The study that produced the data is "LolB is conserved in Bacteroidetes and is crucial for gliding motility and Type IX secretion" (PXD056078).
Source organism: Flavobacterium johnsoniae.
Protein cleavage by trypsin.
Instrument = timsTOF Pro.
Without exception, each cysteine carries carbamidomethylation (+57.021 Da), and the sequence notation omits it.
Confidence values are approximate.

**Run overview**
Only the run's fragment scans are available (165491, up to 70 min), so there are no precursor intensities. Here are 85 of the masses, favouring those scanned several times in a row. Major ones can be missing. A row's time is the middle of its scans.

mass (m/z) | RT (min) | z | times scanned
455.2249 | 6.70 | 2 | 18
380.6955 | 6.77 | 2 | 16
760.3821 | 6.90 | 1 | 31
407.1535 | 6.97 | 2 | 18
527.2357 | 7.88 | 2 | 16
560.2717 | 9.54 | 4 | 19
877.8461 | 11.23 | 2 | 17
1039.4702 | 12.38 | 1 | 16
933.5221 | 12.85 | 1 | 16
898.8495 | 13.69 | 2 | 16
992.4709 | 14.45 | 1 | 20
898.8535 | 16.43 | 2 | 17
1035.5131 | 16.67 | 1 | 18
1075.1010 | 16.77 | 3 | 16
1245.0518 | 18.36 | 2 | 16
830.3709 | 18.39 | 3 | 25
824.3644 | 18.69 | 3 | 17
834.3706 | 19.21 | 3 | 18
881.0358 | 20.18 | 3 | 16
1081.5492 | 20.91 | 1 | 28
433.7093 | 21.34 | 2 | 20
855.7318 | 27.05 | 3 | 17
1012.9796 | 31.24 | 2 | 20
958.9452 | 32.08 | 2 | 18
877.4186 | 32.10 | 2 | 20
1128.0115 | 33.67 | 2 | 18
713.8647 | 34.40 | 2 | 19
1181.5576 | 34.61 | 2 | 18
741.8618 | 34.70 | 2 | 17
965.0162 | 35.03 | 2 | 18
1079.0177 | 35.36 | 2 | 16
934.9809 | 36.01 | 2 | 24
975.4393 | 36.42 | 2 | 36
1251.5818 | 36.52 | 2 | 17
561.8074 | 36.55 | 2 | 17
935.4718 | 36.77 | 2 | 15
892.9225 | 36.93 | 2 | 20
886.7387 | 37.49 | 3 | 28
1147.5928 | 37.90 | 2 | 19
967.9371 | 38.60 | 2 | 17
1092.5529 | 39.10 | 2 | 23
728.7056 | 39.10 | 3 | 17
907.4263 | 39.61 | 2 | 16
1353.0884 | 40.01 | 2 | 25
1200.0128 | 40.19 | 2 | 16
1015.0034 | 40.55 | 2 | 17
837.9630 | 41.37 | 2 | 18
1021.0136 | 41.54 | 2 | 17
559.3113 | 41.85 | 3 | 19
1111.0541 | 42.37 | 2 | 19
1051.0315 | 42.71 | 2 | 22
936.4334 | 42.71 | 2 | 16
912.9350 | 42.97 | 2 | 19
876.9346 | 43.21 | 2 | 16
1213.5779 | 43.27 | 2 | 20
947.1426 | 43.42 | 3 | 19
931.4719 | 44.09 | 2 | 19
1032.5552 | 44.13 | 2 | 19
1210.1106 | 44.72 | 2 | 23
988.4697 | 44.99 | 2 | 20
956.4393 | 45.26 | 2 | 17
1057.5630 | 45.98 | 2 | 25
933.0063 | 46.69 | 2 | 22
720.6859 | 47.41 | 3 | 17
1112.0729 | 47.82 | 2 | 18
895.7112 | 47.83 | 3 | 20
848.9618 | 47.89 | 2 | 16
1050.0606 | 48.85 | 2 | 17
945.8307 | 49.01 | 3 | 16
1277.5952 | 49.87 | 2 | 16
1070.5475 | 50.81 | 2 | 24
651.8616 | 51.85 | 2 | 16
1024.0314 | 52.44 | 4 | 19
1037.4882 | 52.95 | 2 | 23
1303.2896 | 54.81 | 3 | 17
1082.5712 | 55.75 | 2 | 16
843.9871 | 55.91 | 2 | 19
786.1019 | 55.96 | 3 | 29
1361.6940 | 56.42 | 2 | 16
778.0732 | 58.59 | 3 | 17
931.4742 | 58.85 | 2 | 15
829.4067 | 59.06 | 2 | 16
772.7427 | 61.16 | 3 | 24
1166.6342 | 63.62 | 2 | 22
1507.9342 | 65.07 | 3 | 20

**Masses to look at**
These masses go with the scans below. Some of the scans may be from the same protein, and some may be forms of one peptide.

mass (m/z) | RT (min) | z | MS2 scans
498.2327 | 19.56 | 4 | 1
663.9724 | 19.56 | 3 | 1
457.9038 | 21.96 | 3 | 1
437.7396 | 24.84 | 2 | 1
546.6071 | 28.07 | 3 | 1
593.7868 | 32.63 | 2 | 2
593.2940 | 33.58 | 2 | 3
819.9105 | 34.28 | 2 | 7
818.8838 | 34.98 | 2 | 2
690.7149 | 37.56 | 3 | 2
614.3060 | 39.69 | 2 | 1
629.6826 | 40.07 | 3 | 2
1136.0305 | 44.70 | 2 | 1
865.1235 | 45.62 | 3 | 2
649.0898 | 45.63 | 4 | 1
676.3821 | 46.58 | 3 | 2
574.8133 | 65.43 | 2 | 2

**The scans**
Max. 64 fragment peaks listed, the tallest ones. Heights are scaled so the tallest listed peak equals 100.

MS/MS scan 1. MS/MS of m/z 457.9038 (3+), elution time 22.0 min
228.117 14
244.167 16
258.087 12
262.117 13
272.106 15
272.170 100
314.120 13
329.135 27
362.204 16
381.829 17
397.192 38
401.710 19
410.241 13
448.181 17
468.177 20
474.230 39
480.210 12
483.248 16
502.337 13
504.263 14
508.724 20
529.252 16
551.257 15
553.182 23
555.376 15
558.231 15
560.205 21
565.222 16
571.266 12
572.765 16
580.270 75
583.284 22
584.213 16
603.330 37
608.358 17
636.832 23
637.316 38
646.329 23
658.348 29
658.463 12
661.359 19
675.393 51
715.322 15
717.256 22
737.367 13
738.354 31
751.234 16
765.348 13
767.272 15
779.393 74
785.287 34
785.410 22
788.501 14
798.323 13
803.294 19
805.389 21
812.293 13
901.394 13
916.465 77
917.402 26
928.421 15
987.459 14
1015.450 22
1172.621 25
Peptide: VLNEHGDYSPLK, 0.60
Peak annotations:
779.393	y(7)
916.465	y(8)
580.270	y(10)^2
765.348	b(7)
928.421	b(8)
1015.450	b(9)
571.266	y(10)-H2O^2
987.459	a(9)

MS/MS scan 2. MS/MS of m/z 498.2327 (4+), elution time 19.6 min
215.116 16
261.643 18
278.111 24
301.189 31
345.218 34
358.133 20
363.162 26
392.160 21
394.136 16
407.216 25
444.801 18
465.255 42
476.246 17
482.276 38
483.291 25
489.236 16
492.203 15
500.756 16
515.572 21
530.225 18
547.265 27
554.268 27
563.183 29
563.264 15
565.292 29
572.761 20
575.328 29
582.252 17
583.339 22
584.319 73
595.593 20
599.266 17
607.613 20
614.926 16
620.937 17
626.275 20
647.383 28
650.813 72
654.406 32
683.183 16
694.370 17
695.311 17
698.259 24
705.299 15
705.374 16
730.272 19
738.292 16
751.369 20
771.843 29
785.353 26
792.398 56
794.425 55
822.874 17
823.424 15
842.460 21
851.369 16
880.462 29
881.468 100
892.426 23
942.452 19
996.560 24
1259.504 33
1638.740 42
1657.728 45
Peptide: LGYNNEHGYETETHIGR, 0.90
Peak annotations:
345.218	y(3)
482.276	y(4)
583.339	y(5)
407.216	y(7)^2
942.452	y(8)
771.843	y(13)^2
626.275	y(16)^3
215.116	y(2)-NH3
465.255	y(4)-NH3
694.370	y(6)-H2O
572.761	y(10)-H2O^2
1638.740	y(14)-H2O

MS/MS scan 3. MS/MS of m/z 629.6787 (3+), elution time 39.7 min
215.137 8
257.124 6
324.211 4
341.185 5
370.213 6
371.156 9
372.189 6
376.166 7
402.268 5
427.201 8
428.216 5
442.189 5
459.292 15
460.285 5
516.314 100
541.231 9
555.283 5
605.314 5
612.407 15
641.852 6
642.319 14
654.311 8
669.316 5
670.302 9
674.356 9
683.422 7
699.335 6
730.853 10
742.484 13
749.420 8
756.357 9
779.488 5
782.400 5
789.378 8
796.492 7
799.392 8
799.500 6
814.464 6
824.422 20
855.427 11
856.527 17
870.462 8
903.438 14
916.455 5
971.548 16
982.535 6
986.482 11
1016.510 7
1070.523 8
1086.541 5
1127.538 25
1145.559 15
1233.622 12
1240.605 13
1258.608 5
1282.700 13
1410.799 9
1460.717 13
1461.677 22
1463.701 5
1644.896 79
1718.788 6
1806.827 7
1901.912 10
Peptide: EIFSKPDVDGGLIGGAALK, 0.99
Peak annotations:
402.268	y(4)
459.292	y(5)
516.314	y(6)
742.484	y(8)
799.500	y(9)
856.527	y(10)
971.548	y(11)
1282.700	y(14)
641.852	y(14)^2
1410.799	y(15)
749.420	y(16)^2
1644.896	y(17)
1145.559	b(11)
372.189	b(3)-H2O
799.392	b(7)-H2O
1070.523	b(10)-H2O
1127.538	b(11)-H2O
1240.605	b(12)-H2O
215.137	a(2)
257.124	int(GGAA)
428.216	int(SKPD)

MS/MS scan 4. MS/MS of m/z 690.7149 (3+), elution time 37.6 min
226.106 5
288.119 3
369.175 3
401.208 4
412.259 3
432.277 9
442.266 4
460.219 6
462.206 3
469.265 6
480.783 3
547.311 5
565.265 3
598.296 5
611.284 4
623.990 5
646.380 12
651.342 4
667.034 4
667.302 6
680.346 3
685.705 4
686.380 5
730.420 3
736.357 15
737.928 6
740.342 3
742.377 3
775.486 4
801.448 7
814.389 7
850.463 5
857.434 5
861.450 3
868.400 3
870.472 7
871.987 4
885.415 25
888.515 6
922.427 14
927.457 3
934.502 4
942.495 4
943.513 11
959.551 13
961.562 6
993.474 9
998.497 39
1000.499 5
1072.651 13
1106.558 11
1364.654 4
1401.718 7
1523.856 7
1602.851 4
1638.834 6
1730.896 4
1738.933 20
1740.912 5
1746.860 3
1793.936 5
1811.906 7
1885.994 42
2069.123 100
Peptide: AIFHETDALIANKVDTALK, 0.99
Peak annotations:
432.277	y(4)
547.311	y(5)
646.380	y(6)
888.515	y(8)
959.551	y(9)
1072.651	y(10)
801.448	y(15)^2
1738.933	y(16)
1885.994	y(17)
943.513	y(17)^2
667.034	y(18)^3
469.265	b(4)
598.296	b(5)
814.389	b(7)
885.415	b(8)
998.497	b(9)
1638.834	b(15)
934.502	y(17)-H2O^2
861.450	b(16)-H2O^2
1793.936	b(17)-NH3
288.119	int(TDA)
412.259	int(LIAN)

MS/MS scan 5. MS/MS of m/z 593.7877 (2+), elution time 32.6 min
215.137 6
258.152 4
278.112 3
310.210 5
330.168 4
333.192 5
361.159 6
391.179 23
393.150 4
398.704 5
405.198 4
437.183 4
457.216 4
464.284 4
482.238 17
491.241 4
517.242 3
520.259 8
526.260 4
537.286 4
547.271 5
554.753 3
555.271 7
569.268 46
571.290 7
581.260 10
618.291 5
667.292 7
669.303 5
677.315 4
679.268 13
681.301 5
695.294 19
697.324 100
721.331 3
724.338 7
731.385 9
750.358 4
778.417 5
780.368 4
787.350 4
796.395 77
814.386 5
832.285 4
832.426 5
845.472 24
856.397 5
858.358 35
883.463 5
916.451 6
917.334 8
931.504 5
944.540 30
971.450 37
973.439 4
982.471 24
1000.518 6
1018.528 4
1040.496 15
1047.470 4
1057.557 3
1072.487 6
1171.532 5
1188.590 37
Peptide: ITLYNGSMMR at M+1, 0.90
Peak annotations:
581.260	y(5)
695.294	y(6)
858.358	y(7)
971.450	y(8)
1072.487	y(9)
215.137	b(2)
310.210	b(3)-H2O
731.385	b(7)-H2O

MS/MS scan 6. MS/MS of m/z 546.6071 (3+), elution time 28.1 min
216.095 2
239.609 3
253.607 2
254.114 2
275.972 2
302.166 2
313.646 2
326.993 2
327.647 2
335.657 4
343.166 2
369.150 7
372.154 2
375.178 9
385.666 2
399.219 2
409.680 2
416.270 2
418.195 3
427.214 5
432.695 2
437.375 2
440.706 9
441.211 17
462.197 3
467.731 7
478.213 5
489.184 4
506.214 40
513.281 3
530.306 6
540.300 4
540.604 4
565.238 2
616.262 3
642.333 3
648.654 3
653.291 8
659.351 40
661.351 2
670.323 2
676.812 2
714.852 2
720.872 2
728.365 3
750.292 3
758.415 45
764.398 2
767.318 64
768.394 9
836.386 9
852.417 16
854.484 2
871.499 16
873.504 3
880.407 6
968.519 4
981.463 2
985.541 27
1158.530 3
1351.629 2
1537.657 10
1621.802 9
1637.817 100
Peptide: QS[Dehydrated]GNHFNIVENQLR, 0.85
Peak annotations:
530.306	y(4)
659.351	y(5)
758.415	y(6)
871.499	y(7)
985.541	y(8)
720.872	y(12)^2
369.150	b(4)
506.214	b(5)
253.607	b(5)^2
653.291	b(6)
767.318	b(7)
880.407	b(8)
440.706	b(8)^2
513.281	y(4)-NH3
642.333	y(5)-NH3
854.484	y(7)-NH3
968.519	y(8)-NH3
489.184	b(5)-NH3
750.292	b(7)-NH3
478.213	a(5)
540.604	precursor-H2O^3
1637.817	precursor
372.154	int(ENQ)

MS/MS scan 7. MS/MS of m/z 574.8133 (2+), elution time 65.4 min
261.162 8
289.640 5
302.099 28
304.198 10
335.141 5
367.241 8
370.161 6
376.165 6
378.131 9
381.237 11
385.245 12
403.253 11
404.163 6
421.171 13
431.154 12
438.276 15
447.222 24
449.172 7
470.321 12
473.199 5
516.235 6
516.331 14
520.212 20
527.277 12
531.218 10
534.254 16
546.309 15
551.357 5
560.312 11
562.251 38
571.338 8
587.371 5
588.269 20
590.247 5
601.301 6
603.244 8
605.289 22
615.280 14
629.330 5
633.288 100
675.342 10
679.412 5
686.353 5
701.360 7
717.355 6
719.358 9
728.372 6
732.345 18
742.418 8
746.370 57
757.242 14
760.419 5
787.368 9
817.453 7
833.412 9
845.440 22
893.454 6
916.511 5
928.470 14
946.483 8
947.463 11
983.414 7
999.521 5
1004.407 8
Peptide: ADDFLAIVTAI, 0.99
Peak annotations:
403.253	y(4)
516.331	y(5)
587.371	y(6)
302.099	b(3)
449.172	b(4)
562.251	b(5)
633.288	b(6)
746.370	b(7)
845.440	b(8)
946.483	b(9)
385.245	y(4)-H2O
431.154	b(4)-H2O
615.280	b(6)-H2O
728.372	b(7)-H2O
928.470	b(9)-H2O
999.521	b(10)-H2O
421.171	a(4)
534.254	a(5)
605.289	a(6)
378.131	int(DDF)
447.222	int(DFLA)

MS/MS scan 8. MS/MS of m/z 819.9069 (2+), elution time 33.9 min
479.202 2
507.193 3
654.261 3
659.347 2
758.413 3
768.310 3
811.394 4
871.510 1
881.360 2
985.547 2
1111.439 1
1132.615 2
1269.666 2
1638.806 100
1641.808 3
Relative to scan 6, the neutral mass is about 1.00 Da heavier. The peaks in common include that scan's y(5), y(6), y(7) and y(8). Moved by the same mass: scan 6's b(7) to 768.310.
Peptide: [Gln->pyro-Glu]-QSGNHFNIVENQLR, 0.90
Peak annotations:
659.347	y(5)
758.413	y(6)
871.510	y(7)
985.547	y(8)
1132.615	y(9)
1269.666	y(10)
507.193	b(5)
654.261	b(6)
768.310	b(7)
479.202	a(5)
811.394	precursor-NH3^2
1638.806	precursor

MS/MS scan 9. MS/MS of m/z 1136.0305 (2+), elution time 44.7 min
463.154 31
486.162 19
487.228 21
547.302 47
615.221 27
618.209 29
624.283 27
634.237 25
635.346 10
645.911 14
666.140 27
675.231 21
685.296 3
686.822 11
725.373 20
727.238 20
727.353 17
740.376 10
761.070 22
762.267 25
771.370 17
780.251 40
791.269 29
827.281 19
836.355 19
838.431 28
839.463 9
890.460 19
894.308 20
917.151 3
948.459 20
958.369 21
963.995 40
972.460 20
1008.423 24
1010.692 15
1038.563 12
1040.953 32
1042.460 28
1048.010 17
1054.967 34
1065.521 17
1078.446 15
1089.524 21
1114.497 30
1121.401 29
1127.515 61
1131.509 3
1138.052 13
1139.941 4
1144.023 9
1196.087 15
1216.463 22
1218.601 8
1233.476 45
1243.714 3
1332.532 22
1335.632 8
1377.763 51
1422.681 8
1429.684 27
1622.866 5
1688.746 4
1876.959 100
Peptide: MESDSTENPEIVTLNYGMLK, 0.60
Peak annotations:
725.373	y(6)
1038.563	y(9)
1377.763	y(12)
463.154	b(4)
894.308	b(8)
1233.476	b(11)
762.267	b(7)-H2O
1216.463	b(11)-NH3
1127.515	precursor-NH3^2

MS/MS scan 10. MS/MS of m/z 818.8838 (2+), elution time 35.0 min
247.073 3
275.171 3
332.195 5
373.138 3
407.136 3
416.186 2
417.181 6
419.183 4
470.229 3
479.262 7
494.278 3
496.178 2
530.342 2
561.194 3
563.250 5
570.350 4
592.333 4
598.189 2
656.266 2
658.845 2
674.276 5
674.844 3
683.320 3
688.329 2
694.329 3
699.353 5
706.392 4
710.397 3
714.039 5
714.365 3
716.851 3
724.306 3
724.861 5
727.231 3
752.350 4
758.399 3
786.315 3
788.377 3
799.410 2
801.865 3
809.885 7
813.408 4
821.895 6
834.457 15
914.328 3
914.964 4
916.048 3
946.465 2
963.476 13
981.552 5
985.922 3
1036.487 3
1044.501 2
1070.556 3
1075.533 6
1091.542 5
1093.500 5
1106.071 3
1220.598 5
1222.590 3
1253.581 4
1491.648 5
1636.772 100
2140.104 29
Peptide: MGIDEQEQNLFGQK, 0.99
Peak annotations:
275.171	y(2)
332.195	y(3)
479.262	y(4)
706.392	y(6)
834.457	y(7)
963.476	y(8)
1091.542	y(9)
1220.598	y(10)
724.861	y(12)^2
417.181	b(4)
674.276	b(6)
946.465	y(8)-NH3
656.266	b(6)-H2O
809.885	precursor-H2O^2
1636.772	precursor
373.138	int(DEQ)

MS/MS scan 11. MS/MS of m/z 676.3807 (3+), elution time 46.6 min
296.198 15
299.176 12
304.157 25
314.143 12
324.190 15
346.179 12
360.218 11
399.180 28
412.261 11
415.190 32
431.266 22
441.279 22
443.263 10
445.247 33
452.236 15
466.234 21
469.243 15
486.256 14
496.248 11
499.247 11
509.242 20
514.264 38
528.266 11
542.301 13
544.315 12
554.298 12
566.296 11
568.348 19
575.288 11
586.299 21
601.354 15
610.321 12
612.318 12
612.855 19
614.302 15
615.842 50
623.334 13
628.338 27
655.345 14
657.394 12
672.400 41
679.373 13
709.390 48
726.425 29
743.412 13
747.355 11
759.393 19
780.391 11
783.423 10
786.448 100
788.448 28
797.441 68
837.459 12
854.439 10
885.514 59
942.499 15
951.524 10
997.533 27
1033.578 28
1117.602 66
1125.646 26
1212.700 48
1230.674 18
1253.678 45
Peptide: TNAQVIVAPTFVNLQAAAAK, 0.90
Peak annotations:
360.218	y(4)
431.266	y(5)
672.400	y(7)
786.448	y(8)
885.514	y(9)
443.263	y(9)^2
1230.674	y(12)
615.842	y(12)^2
415.190	b(4)
514.264	b(5)
726.425	b(7)
797.441	b(8)
542.301	y(6)-NH3
496.248	b(5)-H2O
610.321	b(6)-NH3
709.390	b(7)-NH3
314.143	int(NAQ)

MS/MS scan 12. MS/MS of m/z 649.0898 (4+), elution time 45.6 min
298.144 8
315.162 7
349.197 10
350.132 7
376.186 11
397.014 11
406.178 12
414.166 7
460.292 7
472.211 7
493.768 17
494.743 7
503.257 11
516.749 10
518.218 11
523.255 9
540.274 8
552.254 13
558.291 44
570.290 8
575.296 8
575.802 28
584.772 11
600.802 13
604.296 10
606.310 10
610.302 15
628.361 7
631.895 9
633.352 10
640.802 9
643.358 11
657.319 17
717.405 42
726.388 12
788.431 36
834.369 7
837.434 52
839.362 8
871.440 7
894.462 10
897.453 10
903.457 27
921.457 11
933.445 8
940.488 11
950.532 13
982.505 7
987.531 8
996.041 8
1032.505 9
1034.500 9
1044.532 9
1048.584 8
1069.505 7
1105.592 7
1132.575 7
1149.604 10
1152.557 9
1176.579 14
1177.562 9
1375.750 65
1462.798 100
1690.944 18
Peptide: KAFGAEIADEVSILYGGSVKPENAK, 0.90
Peak annotations:
558.291	y(5)
493.768	y(10)^2
1149.604	y(11)
575.296	y(11)^2
1375.750	y(13)
1462.798	y(14)
717.405	b(7)
788.431	b(8)
903.457	b(9)
1032.505	b(10)
516.749	b(10)^2
315.162	y(3)-NH3
540.274	y(5)-H2O
1132.575	y(11)-NH3
837.434	y(16)-NH3^2
894.462	y(17)-H2O^2
600.802	b(12)-H2O^2

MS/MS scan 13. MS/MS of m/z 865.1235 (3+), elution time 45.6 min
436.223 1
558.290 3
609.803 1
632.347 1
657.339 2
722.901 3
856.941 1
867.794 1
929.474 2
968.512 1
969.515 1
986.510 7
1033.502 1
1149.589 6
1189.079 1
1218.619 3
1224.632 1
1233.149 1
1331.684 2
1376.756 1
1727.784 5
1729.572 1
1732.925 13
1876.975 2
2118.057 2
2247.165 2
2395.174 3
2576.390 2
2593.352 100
Peptide: KAFGAEIADEVSILYGGSVKPENAK, 0.90
Peak annotations:
558.290	y(5)
986.510	y(10)
1149.589	y(11)
1876.975	y(18)
2247.165	y(22)
1233.149	y(24)^2
1218.619	b(12)
609.803	b(12)^2
1331.684	b(13)
722.901	b(14)^2
968.512	y(10)-H2O
969.515	y(10)-NH3
1189.079	y(23)-NH3^2
1224.632	y(24)-NH3^2
657.339	b(13)-H2O^2
2593.352	precursor

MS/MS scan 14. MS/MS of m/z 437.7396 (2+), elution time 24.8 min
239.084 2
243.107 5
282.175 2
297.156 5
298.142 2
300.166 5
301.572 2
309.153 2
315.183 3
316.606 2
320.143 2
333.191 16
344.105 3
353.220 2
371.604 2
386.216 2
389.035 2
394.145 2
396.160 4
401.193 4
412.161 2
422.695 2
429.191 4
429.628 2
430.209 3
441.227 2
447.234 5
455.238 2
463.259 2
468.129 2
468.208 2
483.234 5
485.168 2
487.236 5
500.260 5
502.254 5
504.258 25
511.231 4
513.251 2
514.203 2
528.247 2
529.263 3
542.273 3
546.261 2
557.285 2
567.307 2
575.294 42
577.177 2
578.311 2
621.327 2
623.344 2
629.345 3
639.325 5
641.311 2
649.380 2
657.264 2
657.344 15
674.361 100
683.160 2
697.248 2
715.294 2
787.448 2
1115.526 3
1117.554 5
Peptide: SIVAGNWK, 0.99
Peak annotations:
333.191	y(2)
447.234	y(3)
504.258	y(4)
575.294	y(5)
674.361	y(6)
787.448	y(7)
315.183	y(2)-H2O
430.209	y(3)-NH3
487.236	y(4)-NH3
657.344	y(6)-NH3
353.220	b(4)-H2O
243.107	int(AGN)
429.191	int(AGNW)

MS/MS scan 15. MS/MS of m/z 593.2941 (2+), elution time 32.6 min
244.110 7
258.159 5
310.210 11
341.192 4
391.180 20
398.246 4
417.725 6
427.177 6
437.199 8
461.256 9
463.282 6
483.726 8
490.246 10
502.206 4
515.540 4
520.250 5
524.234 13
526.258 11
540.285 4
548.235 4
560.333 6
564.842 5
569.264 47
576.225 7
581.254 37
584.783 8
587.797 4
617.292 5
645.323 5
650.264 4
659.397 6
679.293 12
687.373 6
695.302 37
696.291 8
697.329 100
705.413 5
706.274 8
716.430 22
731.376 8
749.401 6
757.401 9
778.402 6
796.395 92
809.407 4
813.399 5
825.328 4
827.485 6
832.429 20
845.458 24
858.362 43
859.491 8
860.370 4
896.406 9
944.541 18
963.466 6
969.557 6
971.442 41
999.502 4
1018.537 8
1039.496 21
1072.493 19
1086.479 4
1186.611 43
Peptide: ITLYNGSMMR, 0.99
Peak annotations:
437.199	y(3)
524.234	y(4)
581.254	y(5)
695.302	y(6)
858.362	y(7)
971.442	y(8)
1072.493	y(9)
310.210	b(3)-H2O
645.323	b(6)-NH3
731.376	b(7)-H2O
584.783	precursor-NH3^2

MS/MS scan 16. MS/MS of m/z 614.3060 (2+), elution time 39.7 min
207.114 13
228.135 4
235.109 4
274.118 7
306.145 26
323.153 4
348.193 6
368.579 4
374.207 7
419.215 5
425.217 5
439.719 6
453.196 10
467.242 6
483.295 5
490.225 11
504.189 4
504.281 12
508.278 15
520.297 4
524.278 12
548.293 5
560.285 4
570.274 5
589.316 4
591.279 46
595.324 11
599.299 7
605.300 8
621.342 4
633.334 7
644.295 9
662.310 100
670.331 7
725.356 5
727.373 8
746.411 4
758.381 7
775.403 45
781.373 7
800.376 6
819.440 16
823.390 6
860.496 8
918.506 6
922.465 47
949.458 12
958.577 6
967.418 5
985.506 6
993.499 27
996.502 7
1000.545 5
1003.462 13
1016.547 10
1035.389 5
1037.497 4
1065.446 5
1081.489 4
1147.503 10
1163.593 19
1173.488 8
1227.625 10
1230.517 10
Peptide: SFAFLATAEDR, 0.99
Peak annotations:
490.225	y(4)
591.279	y(5)
662.310	y(6)
775.403	y(7)
922.465	y(8)
993.499	y(9)
235.109	b(2)
306.145	b(3)
644.295	y(6)-H2O
758.381	y(7)-NH3
548.293	b(5)-H2O
207.114	a(2)
605.300	precursor-H2O^2

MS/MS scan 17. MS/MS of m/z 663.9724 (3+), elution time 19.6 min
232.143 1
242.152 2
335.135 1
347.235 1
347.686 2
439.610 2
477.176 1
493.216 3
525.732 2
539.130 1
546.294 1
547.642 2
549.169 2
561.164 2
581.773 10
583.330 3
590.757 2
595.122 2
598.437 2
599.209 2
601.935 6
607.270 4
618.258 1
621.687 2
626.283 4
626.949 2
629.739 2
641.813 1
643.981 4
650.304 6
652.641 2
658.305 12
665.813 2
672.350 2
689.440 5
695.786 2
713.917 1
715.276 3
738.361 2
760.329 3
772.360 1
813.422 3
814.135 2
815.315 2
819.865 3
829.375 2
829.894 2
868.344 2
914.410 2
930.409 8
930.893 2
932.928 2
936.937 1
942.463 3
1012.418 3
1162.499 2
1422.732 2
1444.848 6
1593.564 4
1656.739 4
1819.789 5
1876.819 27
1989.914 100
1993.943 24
Peptide: LGYNNEHGYETETHIGR, 0.99
Peak annotations:
232.143	y(2)
583.330	y(5)
813.422	y(7)
942.463	y(8)
581.773	y(10)^2
650.304	y(11)^2
1656.739	y(14)
1819.789	y(15)
607.270	y(15)^3
1876.819	y(16)
347.686	y(6)-H2O^2
819.865	y(14)-H2O^2
930.409	y(16)-NH3^2
868.344	b(8)-NH3
695.786	b(12)-NH3^2
658.305	precursor-NH3^3
1989.914	precursor
335.135	int(GYN)

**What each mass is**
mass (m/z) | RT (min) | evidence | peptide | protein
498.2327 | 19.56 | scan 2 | LGYNNEHGYETETHIGR | Multicopper oxidase, type 3 (A5FNJ2)
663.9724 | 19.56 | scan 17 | LGYNNEHGYETETHIGR | Multicopper oxidase, type 3 (A5FNJ2)
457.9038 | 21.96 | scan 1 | VLNEHGDYSPLK (uncertain) | Multicopper oxidase, type 3 (A5FNJ2), if the peptide is right
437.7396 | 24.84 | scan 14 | SIVAGNWK | tpiA
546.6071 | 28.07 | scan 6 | QS[Dehydrated]GNHFNIVENQLR | tpiA
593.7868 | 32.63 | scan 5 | ITLYNGSMMR at M+1 | Multicopper oxidase, type 3 (A5FNJ2)
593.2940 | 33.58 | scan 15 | ITLYNGSMMR | Multicopper oxidase, type 3 (A5FNJ2)
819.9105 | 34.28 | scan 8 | [Gln->pyro-Glu]-QSGNHFNIVENQLR | tpiA
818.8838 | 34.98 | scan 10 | MGIDEQEQNLFGQK | Multicopper oxidase, type 3 (A5FNJ2)
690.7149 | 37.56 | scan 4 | AIFHETDALIANKVDTALK | tpiA
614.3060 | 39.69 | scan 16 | SFAFLATAEDR | Multicopper oxidase, type 3 (A5FNJ2)
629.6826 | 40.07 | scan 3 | EIFSKPDVDGGLIGGAALK | tpiA
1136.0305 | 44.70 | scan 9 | MESDSTENPEIVTLNYGMLK (uncertain) | Multicopper oxidase, type 3 (A5FNJ2), if the peptide is right
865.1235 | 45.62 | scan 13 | KAFGAEIADEVSILYGGSVKPENAK | tpiA
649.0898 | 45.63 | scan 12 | KAFGAEIADEVSILYGGSVKPENAK | tpiA
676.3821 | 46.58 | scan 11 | TNAQVIVAPTFVNLQAAAAK | tpiA
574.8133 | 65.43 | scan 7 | ADDFLAIVTAI | tpiA

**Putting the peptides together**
- Scans 2, 5, 10, 15, 16 and 17: 4 peptides of Multicopper oxidase, type 3 (Fjoh_0192, A5FNJ2). These scans cover residues 304-314, 471-480, 604-620 and 641-654 of its 746 residues. Scans 1 and 9 may belong here too.
- Scans 3, 4, 6, 7, 8, 11, 12, 13 and 14: 7 peptides of Triosephosphate isomerase (tpiA, A5FE44). These scans cover residues 4-11, 34-53, 100-118, 135-148 and 196-250 of its 250 residues.